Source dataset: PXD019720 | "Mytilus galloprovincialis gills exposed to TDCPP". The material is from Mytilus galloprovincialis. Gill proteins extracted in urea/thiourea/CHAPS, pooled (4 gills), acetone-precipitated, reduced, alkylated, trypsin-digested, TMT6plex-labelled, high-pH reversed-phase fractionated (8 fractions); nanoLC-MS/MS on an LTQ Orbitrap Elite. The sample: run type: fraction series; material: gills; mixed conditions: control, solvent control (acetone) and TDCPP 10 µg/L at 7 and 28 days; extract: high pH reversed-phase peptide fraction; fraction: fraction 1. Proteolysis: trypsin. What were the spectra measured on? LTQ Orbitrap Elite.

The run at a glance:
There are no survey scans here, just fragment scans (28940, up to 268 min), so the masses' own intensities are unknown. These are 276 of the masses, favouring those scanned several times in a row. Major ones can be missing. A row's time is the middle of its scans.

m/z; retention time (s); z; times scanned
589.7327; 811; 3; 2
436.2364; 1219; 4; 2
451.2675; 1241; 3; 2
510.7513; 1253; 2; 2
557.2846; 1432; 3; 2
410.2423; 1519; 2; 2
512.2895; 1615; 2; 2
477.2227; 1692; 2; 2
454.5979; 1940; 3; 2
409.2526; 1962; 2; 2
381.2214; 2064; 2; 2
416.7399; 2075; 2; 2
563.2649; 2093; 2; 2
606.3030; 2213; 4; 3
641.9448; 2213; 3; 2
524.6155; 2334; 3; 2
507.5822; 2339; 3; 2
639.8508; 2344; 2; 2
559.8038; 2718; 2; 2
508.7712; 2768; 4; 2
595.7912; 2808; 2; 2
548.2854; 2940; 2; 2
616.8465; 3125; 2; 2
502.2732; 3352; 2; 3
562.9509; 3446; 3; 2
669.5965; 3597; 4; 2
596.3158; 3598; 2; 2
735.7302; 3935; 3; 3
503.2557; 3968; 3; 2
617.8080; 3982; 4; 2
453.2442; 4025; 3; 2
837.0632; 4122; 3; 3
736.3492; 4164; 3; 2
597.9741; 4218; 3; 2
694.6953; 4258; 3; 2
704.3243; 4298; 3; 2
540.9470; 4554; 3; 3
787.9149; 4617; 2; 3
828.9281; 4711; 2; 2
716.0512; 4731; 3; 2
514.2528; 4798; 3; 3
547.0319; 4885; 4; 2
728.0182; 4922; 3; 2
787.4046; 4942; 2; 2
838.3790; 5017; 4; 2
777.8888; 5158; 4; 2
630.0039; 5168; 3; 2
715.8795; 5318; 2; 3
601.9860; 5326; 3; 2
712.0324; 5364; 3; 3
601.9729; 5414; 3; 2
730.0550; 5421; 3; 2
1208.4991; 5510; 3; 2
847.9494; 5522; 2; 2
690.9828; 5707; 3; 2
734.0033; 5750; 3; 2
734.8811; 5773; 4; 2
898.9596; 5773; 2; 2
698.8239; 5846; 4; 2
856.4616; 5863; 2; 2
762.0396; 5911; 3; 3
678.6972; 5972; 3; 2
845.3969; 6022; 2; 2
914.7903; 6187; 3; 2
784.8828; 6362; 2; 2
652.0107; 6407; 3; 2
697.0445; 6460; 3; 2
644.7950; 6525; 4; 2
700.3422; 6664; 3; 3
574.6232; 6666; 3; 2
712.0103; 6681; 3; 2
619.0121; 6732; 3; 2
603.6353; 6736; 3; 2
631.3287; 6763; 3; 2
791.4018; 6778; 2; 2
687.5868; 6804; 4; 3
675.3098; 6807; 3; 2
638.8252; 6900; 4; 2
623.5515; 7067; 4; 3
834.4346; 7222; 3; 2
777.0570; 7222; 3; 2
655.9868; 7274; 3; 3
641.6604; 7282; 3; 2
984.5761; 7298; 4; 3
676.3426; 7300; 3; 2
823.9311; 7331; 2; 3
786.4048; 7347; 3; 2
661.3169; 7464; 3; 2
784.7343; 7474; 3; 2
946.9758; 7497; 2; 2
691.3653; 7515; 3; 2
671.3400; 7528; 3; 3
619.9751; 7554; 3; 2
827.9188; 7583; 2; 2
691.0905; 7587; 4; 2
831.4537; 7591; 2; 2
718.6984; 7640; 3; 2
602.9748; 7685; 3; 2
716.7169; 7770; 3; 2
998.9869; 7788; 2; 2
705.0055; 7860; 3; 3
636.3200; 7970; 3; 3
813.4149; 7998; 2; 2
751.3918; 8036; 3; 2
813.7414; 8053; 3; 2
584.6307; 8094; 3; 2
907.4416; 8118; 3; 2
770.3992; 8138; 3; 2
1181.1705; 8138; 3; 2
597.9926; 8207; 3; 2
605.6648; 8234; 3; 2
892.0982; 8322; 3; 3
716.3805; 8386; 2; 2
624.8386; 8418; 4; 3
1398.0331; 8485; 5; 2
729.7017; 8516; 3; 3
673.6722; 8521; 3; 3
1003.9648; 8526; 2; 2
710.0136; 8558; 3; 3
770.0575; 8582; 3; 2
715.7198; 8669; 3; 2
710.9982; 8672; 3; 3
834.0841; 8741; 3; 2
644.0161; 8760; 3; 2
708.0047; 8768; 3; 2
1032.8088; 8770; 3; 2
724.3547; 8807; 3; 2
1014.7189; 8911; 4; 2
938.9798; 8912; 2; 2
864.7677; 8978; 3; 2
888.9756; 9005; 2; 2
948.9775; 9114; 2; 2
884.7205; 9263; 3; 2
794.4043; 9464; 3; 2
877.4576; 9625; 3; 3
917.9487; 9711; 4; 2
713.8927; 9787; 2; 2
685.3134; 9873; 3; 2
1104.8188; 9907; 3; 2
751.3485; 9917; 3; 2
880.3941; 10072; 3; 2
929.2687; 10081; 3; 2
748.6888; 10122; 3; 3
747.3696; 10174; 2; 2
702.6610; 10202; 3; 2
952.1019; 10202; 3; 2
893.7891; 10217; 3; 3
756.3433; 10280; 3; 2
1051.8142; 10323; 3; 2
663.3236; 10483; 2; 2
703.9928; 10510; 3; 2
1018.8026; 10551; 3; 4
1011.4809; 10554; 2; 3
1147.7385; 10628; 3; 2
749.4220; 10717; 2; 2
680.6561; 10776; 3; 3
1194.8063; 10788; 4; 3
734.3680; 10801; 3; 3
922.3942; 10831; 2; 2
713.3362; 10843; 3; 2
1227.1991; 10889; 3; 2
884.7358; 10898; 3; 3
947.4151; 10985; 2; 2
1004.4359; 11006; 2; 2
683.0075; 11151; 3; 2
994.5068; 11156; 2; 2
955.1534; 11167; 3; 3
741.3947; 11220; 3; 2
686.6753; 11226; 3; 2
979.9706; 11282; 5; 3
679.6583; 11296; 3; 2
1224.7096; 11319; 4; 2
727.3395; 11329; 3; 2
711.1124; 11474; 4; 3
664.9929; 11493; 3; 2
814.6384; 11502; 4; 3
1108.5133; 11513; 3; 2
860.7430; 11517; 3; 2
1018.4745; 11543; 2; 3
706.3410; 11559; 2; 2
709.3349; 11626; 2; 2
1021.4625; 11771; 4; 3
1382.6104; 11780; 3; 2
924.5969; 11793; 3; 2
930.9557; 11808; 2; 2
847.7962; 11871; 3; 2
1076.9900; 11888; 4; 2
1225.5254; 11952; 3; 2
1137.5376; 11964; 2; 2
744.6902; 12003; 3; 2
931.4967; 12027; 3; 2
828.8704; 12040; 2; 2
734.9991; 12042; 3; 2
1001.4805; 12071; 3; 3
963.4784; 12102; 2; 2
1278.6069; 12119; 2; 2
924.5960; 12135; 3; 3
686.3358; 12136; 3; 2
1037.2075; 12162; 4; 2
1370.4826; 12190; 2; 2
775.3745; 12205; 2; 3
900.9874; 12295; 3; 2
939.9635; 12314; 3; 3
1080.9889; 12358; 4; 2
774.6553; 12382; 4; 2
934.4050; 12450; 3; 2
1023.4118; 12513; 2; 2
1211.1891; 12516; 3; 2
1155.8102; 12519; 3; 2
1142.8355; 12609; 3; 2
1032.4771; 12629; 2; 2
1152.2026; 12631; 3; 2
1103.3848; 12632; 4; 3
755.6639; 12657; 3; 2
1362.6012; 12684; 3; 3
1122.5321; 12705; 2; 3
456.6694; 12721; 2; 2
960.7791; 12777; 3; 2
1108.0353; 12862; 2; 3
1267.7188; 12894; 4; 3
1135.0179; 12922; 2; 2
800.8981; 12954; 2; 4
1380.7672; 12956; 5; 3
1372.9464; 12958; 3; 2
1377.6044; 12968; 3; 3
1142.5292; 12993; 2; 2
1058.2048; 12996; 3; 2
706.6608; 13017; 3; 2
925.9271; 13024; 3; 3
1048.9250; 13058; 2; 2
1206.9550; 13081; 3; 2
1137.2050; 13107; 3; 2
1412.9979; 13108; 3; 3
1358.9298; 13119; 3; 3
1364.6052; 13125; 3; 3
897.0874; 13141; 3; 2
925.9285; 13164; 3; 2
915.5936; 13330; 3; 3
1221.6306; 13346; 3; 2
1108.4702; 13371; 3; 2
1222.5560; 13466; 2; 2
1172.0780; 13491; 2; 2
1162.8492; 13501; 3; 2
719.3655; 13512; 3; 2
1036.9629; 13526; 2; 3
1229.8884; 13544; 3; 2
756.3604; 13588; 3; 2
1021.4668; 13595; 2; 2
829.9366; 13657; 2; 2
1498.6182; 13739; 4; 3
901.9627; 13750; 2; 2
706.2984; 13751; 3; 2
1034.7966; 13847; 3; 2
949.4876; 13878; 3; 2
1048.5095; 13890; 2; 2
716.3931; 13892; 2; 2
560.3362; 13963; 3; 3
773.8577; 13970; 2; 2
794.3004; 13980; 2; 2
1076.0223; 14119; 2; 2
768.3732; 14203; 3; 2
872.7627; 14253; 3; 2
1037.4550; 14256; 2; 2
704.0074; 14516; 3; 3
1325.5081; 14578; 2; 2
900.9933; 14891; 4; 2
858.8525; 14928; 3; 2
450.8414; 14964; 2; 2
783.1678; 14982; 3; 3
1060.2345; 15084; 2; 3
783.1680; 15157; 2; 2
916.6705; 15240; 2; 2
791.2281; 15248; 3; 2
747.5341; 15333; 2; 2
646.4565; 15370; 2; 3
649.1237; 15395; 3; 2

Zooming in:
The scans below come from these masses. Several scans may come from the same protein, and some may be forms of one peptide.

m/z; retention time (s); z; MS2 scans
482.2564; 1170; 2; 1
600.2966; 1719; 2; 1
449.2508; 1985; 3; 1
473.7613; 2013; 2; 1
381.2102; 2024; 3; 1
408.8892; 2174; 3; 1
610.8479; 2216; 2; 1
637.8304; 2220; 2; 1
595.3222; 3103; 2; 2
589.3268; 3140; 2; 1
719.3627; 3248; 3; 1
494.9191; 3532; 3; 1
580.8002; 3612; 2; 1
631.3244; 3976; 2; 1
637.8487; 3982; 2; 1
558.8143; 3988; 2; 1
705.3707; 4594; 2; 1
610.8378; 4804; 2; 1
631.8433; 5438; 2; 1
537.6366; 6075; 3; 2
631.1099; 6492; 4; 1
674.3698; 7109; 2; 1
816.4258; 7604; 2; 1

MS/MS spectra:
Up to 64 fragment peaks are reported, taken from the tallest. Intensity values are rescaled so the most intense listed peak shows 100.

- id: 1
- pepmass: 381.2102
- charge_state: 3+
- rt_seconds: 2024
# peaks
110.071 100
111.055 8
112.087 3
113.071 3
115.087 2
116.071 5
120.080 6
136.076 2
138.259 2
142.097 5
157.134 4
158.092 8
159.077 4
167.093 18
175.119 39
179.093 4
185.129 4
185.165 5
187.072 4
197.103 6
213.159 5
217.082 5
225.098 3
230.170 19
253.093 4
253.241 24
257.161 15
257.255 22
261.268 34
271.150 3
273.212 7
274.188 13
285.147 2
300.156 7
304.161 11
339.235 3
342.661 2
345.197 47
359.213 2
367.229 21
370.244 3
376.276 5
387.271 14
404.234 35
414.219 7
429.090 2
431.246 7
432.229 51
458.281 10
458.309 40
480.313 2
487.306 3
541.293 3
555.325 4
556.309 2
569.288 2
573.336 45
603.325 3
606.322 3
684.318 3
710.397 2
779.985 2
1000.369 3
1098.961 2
Peaks accounted for: Imm-H at 110.071; Imm-R-NH3 at 112.087; internal AL-CO at 157.134; y1-NH3 at 158.092; internal DA-CO at 159.077; y1 at 175.119; internal AL at 185.129; internal LV-CO at 185.165; internal DA at 187.072; internal SH-CO at 197.103; internal LV at 213.159; internal SH at 225.098; tag ion at 230.170; internal HD at 253.093; y2-NH3 at 257.161; y2 at 274.188; b3 2+ at 285.147; internal DAL at 300.156; b4 2+ at 342.661; b1 at 345.197; y3-NH3 at 370.244; y3 at 387.271; a2 at 404.234; b2-H2O at 414.219; b2 at 432.229; y4 at 458.309; a3 at 541.293; y5-H2O at 555.325; y5-NH3 at 556.309; b3 at 569.288; y5 at 573.336; b4 at 684.318; y6 at 710.397
Possible sequences: {"[TMT6plex]-DSHDALVR": "almost certain, 99%"}

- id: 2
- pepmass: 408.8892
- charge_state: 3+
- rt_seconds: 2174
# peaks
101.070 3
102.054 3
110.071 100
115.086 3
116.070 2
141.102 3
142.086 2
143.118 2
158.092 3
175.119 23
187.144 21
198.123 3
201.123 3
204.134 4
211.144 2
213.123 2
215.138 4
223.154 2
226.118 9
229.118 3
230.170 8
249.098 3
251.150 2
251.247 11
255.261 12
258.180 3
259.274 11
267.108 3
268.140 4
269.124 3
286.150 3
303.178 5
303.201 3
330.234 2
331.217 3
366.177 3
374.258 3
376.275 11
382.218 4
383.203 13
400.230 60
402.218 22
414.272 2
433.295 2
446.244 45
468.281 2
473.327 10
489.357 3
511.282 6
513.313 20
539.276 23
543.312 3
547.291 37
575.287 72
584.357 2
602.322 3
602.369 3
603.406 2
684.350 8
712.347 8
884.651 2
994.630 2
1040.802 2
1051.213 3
Peaks accounted for: Imm-Q at 101.070; Imm-E at 102.054; Imm-H at 110.071; y1-NH3 at 158.092; y1 at 175.119; internal PQ-CO at 198.123; internal LP at 211.144; internal HL-CO at 223.154; internal PQ at 226.118; tag ion at 230.170; internal EH-H2O at 249.098; internal HL at 251.150; internal EH at 267.108; y2-NH3 at 286.150; y2 at 303.178; b1 at 331.217; y3-H2O at 382.218; y3-NH3 at 383.203; y3 at 400.230; b2 at 446.244; y4 at 513.313; a3 at 547.291; b3 at 575.287; a4 at 684.350; b4 at 712.347
Possible sequences: {"[TMT6plex]-TDEHLPQR": "almost certain, 99%"}

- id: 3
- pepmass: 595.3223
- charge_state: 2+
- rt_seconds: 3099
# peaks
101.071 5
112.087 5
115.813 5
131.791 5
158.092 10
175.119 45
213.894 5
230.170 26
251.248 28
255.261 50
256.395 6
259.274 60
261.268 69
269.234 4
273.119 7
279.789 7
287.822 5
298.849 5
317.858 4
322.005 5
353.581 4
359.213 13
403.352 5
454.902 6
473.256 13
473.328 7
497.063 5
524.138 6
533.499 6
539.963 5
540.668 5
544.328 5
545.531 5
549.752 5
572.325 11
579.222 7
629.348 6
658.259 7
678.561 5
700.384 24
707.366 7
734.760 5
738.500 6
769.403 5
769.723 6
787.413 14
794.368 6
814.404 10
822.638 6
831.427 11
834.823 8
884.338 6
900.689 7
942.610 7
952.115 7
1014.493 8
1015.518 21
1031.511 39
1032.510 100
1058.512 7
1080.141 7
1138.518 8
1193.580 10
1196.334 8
Peaks accounted for: Imm-Q at 101.071; Imm-R-NH3 at 112.087; y1-NH3 at 158.092; y1 at 175.119; tag ion at 230.170; y2-NH3 at 273.119; b1 at 359.213; b2 at 473.256; a3 at 544.328; b3 at 572.325; b4 at 700.384; b5-H2O at 769.403; b5 at 787.413; y7-NH3 at 814.404; y7 at 831.427; b7 at 1015.518
Possible sequences: {"[TMT6plex]-ENVQSIDR": "almost certain, 98%"}

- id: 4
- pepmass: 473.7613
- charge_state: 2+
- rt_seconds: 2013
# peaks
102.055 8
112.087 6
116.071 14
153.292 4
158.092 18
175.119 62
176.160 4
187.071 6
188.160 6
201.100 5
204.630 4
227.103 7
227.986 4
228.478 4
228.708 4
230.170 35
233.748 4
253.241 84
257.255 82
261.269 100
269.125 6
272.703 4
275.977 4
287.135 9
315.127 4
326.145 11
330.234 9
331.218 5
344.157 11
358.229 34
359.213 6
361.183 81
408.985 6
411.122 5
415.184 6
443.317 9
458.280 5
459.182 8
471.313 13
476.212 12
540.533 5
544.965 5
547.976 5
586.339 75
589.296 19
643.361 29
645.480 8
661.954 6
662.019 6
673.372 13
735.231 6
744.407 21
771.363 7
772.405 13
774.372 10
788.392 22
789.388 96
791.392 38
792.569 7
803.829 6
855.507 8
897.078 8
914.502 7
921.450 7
Peaks accounted for: Imm-E at 102.055; Imm-R-NH3 at 112.087; y1-NH3 at 158.092; y1 at 175.119; tag ion at 230.170; y2-NH3 at 287.135; a2 at 330.234; y3-NH3 at 344.157; b2 at 358.229; y3 at 361.183; internal IDGE at 415.184; a3 at 443.317; y4-NH3 at 459.182; b3 at 471.313; y4 at 476.212; b4 at 586.339; y5 at 589.296; b5 at 643.361; a6 at 744.407; b6 at 772.405
Possible sequences: {"[TMT6plex]-AGIDGER": "highly likely, 95%"}

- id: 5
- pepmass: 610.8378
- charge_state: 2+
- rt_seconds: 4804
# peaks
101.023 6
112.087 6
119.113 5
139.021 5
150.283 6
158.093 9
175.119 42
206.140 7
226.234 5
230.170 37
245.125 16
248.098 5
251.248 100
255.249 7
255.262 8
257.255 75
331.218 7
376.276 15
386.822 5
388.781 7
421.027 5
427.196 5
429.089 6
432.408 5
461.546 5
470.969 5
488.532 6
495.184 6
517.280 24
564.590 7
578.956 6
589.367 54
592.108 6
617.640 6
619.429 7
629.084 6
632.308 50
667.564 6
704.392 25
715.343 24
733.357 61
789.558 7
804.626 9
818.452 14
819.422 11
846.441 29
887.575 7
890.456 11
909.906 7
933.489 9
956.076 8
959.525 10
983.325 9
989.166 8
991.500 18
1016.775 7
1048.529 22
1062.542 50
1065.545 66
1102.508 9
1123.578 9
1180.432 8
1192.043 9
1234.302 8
Peaks accounted for: Imm-R-NH3 at 112.087; y1-NH3 at 158.093; y1 at 175.119; tag ion at 230.170; y2-NH3 at 245.125; b1 at 331.218; b3 at 517.280; y5 at 589.367; b4 at 632.308; y6 at 704.392; b5-H2O at 715.343; b5 at 733.357; y7 at 819.422; b6 at 846.441; y8 at 890.456; b7 at 959.525
Possible sequences: {"[TMT6plex]-TADDTILSR": "almost certain, 99%"}

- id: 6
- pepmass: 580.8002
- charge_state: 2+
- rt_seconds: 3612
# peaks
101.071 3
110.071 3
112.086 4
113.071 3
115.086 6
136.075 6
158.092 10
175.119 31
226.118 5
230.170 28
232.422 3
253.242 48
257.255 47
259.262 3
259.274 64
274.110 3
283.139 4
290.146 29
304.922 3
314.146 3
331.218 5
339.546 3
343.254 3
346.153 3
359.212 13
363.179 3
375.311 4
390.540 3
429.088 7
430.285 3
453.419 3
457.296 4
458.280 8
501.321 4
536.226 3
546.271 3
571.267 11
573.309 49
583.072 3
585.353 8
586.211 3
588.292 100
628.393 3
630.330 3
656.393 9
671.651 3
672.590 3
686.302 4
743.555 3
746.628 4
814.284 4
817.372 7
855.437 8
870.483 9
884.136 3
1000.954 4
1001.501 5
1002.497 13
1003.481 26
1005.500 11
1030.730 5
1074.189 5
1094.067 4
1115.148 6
Peaks accounted for: Imm-Q at 101.071; Imm-R-NH3 at 112.086; y1-NH3 at 158.092; y1 at 175.119; tag ion at 230.170; internal PQG at 283.139; a1 at 331.218; y3-NH3 at 346.153; b1 at 359.212; y3 at 363.179; a2 at 430.285; b2 at 458.280; y5-NH3 at 571.267; b3 at 573.309; y5 at 588.292; b6 at 855.437
Possible sequences: {"[TMT6plex]-EVDPQGMR": "highly likely, 90%"}

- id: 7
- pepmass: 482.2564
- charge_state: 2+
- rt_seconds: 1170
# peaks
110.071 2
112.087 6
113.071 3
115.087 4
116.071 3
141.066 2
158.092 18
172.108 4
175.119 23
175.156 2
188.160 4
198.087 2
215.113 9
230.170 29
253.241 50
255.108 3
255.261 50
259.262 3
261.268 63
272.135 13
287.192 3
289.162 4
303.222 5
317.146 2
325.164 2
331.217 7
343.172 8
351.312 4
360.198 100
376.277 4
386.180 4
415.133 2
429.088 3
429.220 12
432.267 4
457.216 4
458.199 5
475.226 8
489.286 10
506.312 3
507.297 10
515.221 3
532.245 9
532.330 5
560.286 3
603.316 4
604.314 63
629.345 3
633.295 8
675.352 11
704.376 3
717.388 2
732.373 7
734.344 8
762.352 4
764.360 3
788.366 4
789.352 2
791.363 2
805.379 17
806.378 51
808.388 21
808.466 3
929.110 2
Peaks accounted for: Imm-R-NH3 at 112.087; y1-NH3 at 158.092; y1 at 175.119; y2-NH3 at 215.113; tag ion at 230.170; y3-NH3 at 272.135; y3 at 289.162; a1 at 303.222; b1 at 331.217; y4-NH3 at 343.172; y4 at 360.198; b2 at 432.267; y5-NH3 at 458.199; y5 at 475.226; b3 at 489.286; y6-NH3 at 515.221; y6 at 532.245; b4 at 604.314; y7 at 633.295; b5 at 675.352; a6 at 704.376; b6 at 732.373
Possible sequences: {"[TMT6plex]-TTGN[Deamidated]AGGR": "almost certain, 99%"}

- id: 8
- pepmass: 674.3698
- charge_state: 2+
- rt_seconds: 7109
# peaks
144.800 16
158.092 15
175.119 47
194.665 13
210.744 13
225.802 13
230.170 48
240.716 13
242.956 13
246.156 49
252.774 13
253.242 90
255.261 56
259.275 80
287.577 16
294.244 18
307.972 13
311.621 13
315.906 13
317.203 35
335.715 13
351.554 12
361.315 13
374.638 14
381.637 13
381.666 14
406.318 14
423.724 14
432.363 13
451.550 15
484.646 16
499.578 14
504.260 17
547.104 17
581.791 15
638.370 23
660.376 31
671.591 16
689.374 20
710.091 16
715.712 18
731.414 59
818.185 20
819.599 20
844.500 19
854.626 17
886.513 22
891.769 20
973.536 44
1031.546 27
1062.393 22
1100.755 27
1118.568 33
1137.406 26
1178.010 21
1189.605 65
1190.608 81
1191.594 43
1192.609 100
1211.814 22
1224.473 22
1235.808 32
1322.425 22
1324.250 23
Peaks accounted for: y1-NH3 at 158.092; y1 at 175.119; tag ion at 230.170; y2 at 246.156; b1 at 317.203; b4 at 660.376; b5 at 731.414; b6 at 844.500; b7 at 973.536; y9 at 1031.546
Possible sequences: {"[TMT6plex]-SLTEALEEAR": "almost certain, 99%"}

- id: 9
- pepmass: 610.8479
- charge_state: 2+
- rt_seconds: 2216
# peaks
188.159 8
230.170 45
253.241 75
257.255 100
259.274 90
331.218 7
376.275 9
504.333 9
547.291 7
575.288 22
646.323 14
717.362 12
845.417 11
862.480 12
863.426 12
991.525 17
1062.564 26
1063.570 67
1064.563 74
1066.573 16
Peaks accounted for: tag ion at 230.170; a1 at 331.218; y1 at 376.275; y2 at 504.333; a3 at 547.291; b3 at 575.288; b4 at 646.323; b5 at 717.362; b6 at 845.417; y6 at 862.480
Possible sequences: {"[TMT6plex]-ESEAAQK[TMT6plex]": "highly likely, 95%"}

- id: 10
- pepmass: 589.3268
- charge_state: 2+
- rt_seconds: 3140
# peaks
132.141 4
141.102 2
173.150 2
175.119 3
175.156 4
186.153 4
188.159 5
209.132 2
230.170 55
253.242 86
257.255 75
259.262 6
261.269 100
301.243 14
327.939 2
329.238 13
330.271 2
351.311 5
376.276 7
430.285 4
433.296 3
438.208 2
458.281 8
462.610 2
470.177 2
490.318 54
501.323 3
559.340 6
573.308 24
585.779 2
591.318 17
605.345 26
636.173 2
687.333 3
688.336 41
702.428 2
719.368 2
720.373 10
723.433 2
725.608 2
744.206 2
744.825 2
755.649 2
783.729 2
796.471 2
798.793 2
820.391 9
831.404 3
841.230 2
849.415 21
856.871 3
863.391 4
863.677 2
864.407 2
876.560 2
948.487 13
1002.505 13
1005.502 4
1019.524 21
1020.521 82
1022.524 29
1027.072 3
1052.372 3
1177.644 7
Peaks accounted for: tag ion at 230.170; a1 at 301.243; b1 at 329.238; y1 at 376.276; a2 at 430.285; y2 at 433.296; b2 at 458.281; y3 at 490.318; b3 at 573.308; y4 at 605.345; b4 at 688.336; y5 at 720.373; y6-H2O at 831.404; y6 at 849.415; p at 1177.644
Possible sequences: {"[TMT6plex]-VEDN[Deamidated]GGK[TMT6plex]": "almost certain, 99%"}

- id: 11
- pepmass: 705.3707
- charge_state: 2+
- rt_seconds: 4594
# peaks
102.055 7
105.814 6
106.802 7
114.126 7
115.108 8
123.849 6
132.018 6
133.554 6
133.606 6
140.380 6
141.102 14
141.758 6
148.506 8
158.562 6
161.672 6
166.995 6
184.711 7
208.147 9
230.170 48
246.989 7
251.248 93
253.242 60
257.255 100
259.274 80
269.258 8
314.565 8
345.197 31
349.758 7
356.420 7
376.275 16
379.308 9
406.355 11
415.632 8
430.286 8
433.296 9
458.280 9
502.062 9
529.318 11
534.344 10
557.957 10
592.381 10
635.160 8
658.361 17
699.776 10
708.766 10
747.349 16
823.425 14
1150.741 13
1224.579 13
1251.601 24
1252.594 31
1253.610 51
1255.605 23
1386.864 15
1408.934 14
Peaks accounted for: Imm-E at 102.055; tag ion at 230.170; b1 at 345.197; y1 at 376.275; a2 at 430.286; y2 at 433.296; b2 at 458.280; y3 at 534.344; b4 at 747.349; y5 at 823.425
Possible sequences: {"[TMT6plex]-DLEC[Carbamidomethyl]ETGK[TMT6plex]": "highly likely, 90%"}

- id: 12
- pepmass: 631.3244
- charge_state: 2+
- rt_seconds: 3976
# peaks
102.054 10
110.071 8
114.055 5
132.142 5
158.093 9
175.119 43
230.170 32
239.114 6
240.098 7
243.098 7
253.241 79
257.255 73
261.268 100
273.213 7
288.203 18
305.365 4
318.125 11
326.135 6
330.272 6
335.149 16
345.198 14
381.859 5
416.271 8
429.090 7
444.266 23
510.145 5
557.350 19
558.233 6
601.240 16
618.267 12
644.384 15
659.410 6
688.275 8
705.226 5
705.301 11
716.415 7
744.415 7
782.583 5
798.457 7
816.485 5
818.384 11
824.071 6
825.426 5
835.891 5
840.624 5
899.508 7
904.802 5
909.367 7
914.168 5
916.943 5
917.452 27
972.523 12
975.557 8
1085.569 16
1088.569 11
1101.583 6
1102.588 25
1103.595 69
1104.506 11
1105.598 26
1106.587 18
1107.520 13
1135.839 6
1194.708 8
Peaks accounted for: Imm-E at 102.054; y1-NH3 at 158.093; y1 at 175.119; tag ion at 230.170; y2-NH3 at 318.125; y2 at 335.149; b1 at 345.198; a2 at 416.271; b2 at 444.266; b3 at 557.350; y5-NH3 at 601.240; y5 at 618.267; b4 at 644.384; y6-NH3 at 688.275; y6 at 705.301; b6 at 798.457; y7 at 818.384; y8 at 917.452
Possible sequences: {"[TMT6plex]-DVISPGEC[Carbamidomethyl]R": "almost certain, 99%"}

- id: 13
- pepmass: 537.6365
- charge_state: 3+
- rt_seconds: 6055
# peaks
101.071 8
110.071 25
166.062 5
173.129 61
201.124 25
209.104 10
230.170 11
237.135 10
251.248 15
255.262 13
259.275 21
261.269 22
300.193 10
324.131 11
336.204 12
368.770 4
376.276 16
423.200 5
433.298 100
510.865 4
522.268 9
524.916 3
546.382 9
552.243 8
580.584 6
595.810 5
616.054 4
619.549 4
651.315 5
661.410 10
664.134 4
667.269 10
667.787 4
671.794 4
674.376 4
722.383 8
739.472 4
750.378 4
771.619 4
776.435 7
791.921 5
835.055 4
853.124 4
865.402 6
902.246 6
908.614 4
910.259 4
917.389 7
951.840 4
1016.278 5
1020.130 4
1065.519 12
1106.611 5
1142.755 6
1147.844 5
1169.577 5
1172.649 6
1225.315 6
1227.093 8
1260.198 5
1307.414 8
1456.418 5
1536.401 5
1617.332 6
Peaks accounted for: Imm-H at 110.071; a2 at 173.129; b2 at 201.124; internal HA at 209.104; tag ion at 230.170; internal VH at 237.135; b3 at 300.193; internal HAD at 324.131; internal VVH at 336.204; y1 at 376.276; internal VHAD at 423.200; y2 at 433.298; y3 at 546.382; y4 at 661.410; b7 at 722.383; y5 at 776.435; b10 at 1065.519
Possible sequences: {"TVVVHADIDDLGK[TMT6plex]": "almost certain, 99%"}

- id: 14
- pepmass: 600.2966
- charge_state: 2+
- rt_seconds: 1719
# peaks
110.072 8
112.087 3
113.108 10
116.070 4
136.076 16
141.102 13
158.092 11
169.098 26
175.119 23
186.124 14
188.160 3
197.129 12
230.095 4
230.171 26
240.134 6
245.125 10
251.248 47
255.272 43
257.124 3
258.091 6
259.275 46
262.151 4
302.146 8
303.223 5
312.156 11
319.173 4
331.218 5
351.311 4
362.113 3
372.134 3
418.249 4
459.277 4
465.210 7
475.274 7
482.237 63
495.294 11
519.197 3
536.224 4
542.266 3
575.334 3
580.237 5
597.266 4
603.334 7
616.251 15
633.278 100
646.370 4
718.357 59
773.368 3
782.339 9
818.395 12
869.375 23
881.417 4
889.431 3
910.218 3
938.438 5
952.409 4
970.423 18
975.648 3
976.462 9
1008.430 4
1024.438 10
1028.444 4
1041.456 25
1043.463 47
Peaks accounted for: Imm-R-NH3 at 112.087; Imm-Y at 136.076; y1-NH3 at 158.092; y1 at 175.119; tag ion at 230.171; y2-NH3 at 245.125; y2 at 262.151; y3-NH3 at 302.146; a1 at 303.223; y3 at 319.173; b1 at 331.218; b2 at 418.249; y4-NH3 at 465.210; b3 at 475.274; y4 at 482.237; a4 at 575.334; y5-NH3 at 580.237; y5 at 597.266; b4 at 603.334; b5 at 718.357; y7 at 782.339; y8 at 869.375; b6 at 881.417; b7 at 938.438
Possible sequences: {"[TMT6plex]-TSGQDYGSR": "almost certain, 99%"}

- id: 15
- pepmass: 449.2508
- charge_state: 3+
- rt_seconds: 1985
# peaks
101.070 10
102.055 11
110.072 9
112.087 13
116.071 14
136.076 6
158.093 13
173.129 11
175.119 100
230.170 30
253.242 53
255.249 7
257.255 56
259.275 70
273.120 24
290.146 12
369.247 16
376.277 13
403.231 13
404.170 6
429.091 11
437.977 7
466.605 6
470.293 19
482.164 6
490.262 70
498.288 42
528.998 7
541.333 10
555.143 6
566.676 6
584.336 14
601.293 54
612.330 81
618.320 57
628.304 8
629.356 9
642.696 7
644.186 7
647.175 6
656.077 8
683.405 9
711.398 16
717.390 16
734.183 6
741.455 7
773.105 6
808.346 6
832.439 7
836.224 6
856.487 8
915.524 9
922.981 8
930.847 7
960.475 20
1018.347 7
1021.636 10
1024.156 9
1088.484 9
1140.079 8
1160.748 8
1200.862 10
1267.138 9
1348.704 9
Relative to scan 3, the neutral mass is about 156.10 Da heavier. Shared peaks include that scan's y1. Moved by the same mass: scan 3's b2 to 629.356 (b3 here), b4 to 856.487 (b5 here).
Peaks accounted for: Imm-Q at 101.070; Imm-E at 102.055; Imm-R-NH3 at 112.087; y1-NH3 at 158.093; y1 at 175.119; tag ion at 230.170; y2-NH3 at 273.120; y2 at 290.146; y3 at 403.231; y4 at 490.262; b2-NH3 at 498.288; y5-NH3 at 601.293; b3-NH3 at 612.330; y5 at 618.320; b3 at 629.356; b4-NH3 at 711.398; y6 at 717.390; b5 at 856.487; y8 at 960.475
Possible sequences: {"[TMT6plex]-RENVQSIDR": "almost certain, 99%"}

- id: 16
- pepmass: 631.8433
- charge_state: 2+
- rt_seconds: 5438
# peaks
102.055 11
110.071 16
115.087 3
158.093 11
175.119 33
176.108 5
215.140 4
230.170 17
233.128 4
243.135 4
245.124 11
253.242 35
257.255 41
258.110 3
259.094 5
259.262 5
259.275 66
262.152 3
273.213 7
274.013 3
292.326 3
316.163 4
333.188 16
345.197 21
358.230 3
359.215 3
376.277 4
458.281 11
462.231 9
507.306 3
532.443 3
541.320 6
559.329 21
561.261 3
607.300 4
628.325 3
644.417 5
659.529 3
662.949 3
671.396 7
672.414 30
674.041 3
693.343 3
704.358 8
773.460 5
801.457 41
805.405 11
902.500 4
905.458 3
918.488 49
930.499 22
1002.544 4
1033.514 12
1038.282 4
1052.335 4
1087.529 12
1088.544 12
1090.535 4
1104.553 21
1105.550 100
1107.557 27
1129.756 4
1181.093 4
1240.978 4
Peaks accounted for: Imm-E at 102.055; y1-NH3 at 158.093; y1 at 175.119; tag ion at 230.170; y2-NH3 at 245.124; y2 at 262.152; y3-NH3 at 316.163; y3 at 333.188; b1 at 345.197; b2 at 458.281; y4 at 462.231; b3-H2O at 541.320; b3 at 559.329; a4 at 644.417; b4 at 672.414; y6 at 704.358; a5 at 773.460; b5 at 801.457; y7 at 805.405; a6 at 902.500; y8 at 918.488; b6 at 930.499
Possible sequences: {"[TMT6plex]-DLTLEEASR": "almost certain, 99%"}

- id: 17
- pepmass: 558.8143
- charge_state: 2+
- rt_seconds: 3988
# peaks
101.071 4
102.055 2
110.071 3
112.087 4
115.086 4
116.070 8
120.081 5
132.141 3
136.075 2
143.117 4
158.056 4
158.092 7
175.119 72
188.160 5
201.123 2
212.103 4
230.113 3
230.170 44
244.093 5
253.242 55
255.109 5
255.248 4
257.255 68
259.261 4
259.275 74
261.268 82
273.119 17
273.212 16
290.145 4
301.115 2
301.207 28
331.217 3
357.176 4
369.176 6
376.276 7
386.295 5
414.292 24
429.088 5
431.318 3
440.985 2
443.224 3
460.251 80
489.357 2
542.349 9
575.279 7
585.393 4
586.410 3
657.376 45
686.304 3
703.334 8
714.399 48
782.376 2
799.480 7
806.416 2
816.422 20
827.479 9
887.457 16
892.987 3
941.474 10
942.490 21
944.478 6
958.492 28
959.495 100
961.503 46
Peaks accounted for: Imm-Q at 101.071; Imm-R-NH3 at 112.087; y1-NH3 at 158.092; y1 at 175.119; tag ion at 230.170; y2-NH3 at 273.119; a1 at 273.212; y2 at 290.145; internal QDG at 301.115; b1 at 301.207; internal IQD at 357.176; a2 at 386.295; b2 at 414.292; y4-NH3 at 443.224; y4 at 460.251; b3 at 542.349; y5 at 575.279; b4 at 657.376; y6-NH3 at 686.304; y6 at 703.334; b5 at 714.399; y7 at 816.422; b6 at 827.479
Possible sequences: {"[TMT6plex]-AIQDGIDR": "almost certain, 99%"}

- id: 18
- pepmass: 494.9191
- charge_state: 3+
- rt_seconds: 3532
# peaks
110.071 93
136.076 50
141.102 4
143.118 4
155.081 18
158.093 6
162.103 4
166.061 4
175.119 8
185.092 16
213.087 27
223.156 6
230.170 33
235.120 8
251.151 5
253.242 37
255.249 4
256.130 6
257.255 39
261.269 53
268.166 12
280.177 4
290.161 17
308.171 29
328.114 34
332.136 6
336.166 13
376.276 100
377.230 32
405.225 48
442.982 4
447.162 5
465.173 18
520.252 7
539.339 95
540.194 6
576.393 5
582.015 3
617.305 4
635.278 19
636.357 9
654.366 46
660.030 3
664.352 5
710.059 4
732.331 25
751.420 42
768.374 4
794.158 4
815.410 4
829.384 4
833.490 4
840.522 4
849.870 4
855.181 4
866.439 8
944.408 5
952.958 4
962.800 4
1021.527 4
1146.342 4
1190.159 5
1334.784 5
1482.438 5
Peaks accounted for: Imm-H at 110.071; Imm-Y at 136.076; b2 at 155.081; internal PD-CO at 185.092; internal PD at 213.087; internal IH-CO at 223.156; tag ion at 230.170; internal HP at 235.120; internal IH at 251.151; b3 at 268.166; internal GIH at 308.171; internal PDD at 328.114; y1 at 376.276; a4 at 377.230; b4 at 405.225; internal HPDD at 465.173; y2 at 539.339; internal PDDPD at 540.194; b6 at 617.305; y3-H2O at 636.357; y3 at 654.366; b7 at 732.331; y4 at 751.420; b8 at 829.384; y5 at 866.439; b9 at 944.408
Possible sequences: {"PGIHPDDPDYK[TMT6plex]": "almost certain, 99%"}

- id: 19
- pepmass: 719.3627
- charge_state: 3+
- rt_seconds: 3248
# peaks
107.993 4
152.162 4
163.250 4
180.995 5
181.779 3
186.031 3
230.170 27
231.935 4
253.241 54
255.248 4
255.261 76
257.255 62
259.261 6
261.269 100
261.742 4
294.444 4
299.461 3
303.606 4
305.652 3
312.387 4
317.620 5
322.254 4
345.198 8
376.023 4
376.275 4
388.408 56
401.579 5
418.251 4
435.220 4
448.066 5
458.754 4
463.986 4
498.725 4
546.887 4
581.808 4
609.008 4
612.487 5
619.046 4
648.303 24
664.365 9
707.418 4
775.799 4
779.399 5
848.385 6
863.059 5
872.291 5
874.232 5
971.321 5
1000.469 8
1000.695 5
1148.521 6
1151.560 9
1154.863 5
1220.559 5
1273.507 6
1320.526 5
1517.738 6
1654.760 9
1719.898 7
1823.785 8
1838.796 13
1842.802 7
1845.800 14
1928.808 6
Peaks accounted for: tag ion at 230.170; b1 at 345.198; y1 at 376.275; a2 at 418.251; b4 at 648.303; y3 at 664.365; y4 at 779.399; b6 at 848.385
Possible sequences: {"[TMT6plex]-DTSDAEGK[TMT6plex]DDC[Carbamidomethyl]QK[TMT6plex]": "highly likely, 90%"}

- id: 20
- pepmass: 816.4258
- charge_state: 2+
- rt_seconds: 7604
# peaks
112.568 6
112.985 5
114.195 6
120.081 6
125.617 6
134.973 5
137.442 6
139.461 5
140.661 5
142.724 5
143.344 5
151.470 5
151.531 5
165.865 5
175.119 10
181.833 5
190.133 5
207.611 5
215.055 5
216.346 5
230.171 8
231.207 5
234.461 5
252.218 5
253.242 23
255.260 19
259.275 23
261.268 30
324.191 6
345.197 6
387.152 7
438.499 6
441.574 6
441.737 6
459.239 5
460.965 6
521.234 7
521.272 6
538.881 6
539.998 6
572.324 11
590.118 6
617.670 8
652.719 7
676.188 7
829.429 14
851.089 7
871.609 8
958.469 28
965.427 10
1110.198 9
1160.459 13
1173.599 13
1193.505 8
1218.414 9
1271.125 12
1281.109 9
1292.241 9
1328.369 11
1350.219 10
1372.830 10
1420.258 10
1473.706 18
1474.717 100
Peaks accounted for: y1 at 175.119; tag ion at 230.171; b1 at 345.197; b2 at 459.239; b3 at 572.324; b5 at 829.429; b6 at 958.469; y10 at 1173.599
Possible sequences: {"[TMT6plex]-DNLQEEIETVGR": "highly likely, 90%"}

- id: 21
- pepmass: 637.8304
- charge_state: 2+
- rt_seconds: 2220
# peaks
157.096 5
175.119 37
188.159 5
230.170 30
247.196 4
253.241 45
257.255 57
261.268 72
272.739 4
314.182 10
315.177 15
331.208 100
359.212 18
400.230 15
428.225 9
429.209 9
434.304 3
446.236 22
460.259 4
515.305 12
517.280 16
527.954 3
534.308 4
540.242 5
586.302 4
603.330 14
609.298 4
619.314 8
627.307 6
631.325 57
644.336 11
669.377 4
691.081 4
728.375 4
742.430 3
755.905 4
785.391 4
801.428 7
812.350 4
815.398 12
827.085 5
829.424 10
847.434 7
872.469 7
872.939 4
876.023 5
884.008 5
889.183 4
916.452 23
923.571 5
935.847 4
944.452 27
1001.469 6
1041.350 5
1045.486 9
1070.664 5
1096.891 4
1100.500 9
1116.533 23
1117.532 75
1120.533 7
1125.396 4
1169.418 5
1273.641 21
Peaks accounted for: internal GV at 157.096; y1 at 175.119; tag ion at 230.170; y3-NH3 at 314.182; y3 at 331.208; b1 at 359.212; y4-H2O at 428.225; y4-NH3 at 429.209; y4 at 446.236; b2 at 460.259; b3 at 517.280; a4 at 603.330; y6-NH3 at 627.307; b4 at 631.325; y6 at 644.336; b5 at 728.375; a6 at 801.428; y8 at 815.398; b6 at 829.424; y9 at 916.452; b7 at 944.452; b8 at 1001.469
Possible sequences: {"[TMT6plex]-ETGNPTN[Deamidated]GVR": "almost certain, 99%"}

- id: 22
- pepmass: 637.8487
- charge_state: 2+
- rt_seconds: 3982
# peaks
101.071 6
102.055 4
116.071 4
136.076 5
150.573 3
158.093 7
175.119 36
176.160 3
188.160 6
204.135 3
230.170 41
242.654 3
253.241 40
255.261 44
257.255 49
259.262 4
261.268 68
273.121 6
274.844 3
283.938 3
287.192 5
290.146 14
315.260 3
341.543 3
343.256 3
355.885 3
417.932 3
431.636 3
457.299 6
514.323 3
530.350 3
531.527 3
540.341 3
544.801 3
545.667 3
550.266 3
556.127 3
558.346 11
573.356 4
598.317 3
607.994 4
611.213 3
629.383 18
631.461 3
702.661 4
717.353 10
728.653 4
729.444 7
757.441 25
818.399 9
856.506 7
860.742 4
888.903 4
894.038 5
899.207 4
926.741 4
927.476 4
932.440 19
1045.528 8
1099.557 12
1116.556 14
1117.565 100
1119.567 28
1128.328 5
Peaks accounted for: Imm-Q at 101.071; Imm-E at 102.055; y1-NH3 at 158.093; y1 at 175.119; tag ion at 230.170; y2-NH3 at 273.121; y2 at 290.146; a1 at 315.260; b1 at 343.256; b2 at 457.299; a3 at 530.350; b3-H2O at 540.341; b3 at 558.346; b4 at 629.383; y6 at 717.353; a5 at 729.444; b5 at 757.441; y7 at 818.399; b6 at 856.506; y8 at 932.440
Possible sequences: {"[TMT6plex]-LNTAQVEDR": "almost certain, 99%"}

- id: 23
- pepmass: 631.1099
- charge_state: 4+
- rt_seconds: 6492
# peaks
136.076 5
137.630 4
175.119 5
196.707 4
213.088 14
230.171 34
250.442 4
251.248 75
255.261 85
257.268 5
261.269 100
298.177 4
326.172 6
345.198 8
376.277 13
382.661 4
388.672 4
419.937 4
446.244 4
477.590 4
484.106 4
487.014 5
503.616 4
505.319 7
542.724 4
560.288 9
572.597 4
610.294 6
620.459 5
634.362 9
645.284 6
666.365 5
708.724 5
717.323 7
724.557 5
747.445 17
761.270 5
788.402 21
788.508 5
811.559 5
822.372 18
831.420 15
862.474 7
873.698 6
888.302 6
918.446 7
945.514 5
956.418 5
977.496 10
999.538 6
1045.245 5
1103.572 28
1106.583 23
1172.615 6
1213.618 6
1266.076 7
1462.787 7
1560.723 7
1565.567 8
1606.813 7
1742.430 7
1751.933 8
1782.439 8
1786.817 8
Peaks accounted for: tag ion at 230.171; b1 at 345.198; y1 at 376.277; a2 at 446.244; y2 at 505.319; a3 at 560.288; y3 at 634.362; b4 at 717.323; y4 at 747.445; y5 at 862.474; y6 at 977.496
Possible sequences: {"[TMT6plex]-DENEK[TMT6plex]LK[TMT6plex]DDLEEK[TMT6plex]": "highly likely, 90%"}

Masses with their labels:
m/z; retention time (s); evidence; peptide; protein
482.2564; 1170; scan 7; [TMT6plex]-TTGN[Deamidated]AGGR; superoxide dismutase (A0A8B6HN15)
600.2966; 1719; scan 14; [TMT6plex]-TSGQDYGSR; CCHC-type domain-containing protein (A0A8B6CJR7)
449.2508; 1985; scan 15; [TMT6plex]-RENVQSIDR; 60 kDa SS-A/Ro ribonucleoprotein (A0A8B6BMA9)
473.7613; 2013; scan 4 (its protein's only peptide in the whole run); [TMT6plex]-AGIDGER; Heat shock 70 kDa protein 12B (A0A3L5TTX0) (rests on one peptide)
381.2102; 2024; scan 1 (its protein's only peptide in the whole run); [TMT6plex]-DSHDALVR; Tyrosine-protein kinase (A0A8B6GCL8) (rests on one peptide)
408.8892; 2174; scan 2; [TMT6plex]-TDEHLPQR; CCHC-type domain-containing protein (A0A8B6CJR7)
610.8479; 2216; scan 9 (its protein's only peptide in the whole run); [TMT6plex]-ESEAAQK[TMT6plex]; ShKT domain-containing protein (A0A8B6BK78) (rests on one peptide)
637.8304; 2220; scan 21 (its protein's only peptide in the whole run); [TMT6plex]-ETGNPTN[Deamidated]GVR; H15 domain-containing protein (A0A8B6DHD7) (rests on one peptide)
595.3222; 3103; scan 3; [TMT6plex]-ENVQSIDR; 60 kDa SS-A/Ro ribonucleoprotein (A0A8B6BMA9)
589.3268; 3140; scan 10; [TMT6plex]-VEDN[Deamidated]GGK[TMT6plex]; Alpha-1,4 glucan phosphorylase (A0A8B6CW94)
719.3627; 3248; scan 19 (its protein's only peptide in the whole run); [TMT6plex]-DTSDAEGK[TMT6plex]DDC[Carbamidomethyl]QK[TMT6plex]; Protein sleepless (A0A8B6FX44) (rests on one peptide)
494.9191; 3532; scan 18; PGIHPDDPDYK[TMT6plex]; Myosin heavy chain 6/7 (A0A8B6GIB3)
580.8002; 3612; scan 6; [TMT6plex]-EVDPQGMR; dynamin GTPase (A0A8B6FL00)
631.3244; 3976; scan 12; [TMT6plex]-DVISPGEC[Carbamidomethyl]R; Uncharacterized protein (A0A8B6DEW3)
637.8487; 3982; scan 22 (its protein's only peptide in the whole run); [TMT6plex]-LNTAQVEDR; Pyruvate carboxylase (A0A8B6G4G5) (rests on one peptide)
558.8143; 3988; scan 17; [TMT6plex]-AIQDGIDR; long-chain-fatty-acid--CoA ligase (A0A8B6BSQ7)
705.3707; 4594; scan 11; [TMT6plex]-DLEC[Carbamidomethyl]ETGK[TMT6plex]; Uncharacterized protein (A0A8B6DEW3)
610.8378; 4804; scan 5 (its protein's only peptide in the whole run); [TMT6plex]-TADDTILSR; Uncharacterized protein (A0A8B6C6F0) (rests on one peptide)
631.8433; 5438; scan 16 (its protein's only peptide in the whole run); [TMT6plex]-DLTLEEASR; Tryptophan--tRNA ligase, cytoplasmic (A0A8B6D767) (rests on one peptide)
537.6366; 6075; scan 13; TVVVHADIDDLGK[TMT6plex]; superoxide dismutase (A0A8B6HN15)
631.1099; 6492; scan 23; [TMT6plex]-DENEK[TMT6plex]LK[TMT6plex]DDLEEK[TMT6plex]; Tropomyosin (A0A8B6F9E9)
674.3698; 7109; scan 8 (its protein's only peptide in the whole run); [TMT6plex]-SLTEALEEAR; Centrosomal protein POC5 (A0A8B6C3I2) (rests on one peptide)
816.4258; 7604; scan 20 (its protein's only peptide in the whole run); [TMT6plex]-DNLQEEIETVGR; Aspartate--tRNA ligase, cytoplasmic (A0A8B6CBE7) (rests on one peptide)

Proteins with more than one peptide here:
- Scans 2 and 14: 2 peptides of CCHC-type domain-containing protein (MGAL_10B058923, A0A8B6CJR7). These scans cover residues 485-492 and 513-521 of its 563 residues.
- Scans 3 and 15: 2 peptides of 60 kDa SS-A/Ro ribonucleoprotein (MGAL_10B028108, A0A8B6BMA9). These scans cover residues 63-71 of its 551 residues.
- Scans 7 and 13: 2 peptides of superoxide dismutase (MGAL_10B067307, A0A8B6HN15). These scans cover residues 141-153 and 161-168 of its 179 residues.
- Scans 11 and 12: 2 peptides of Uncharacterized protein (MGAL_10B008533, A0A8B6DEW3). These scans cover residues 21-29 and 63-70 of its 314 residues.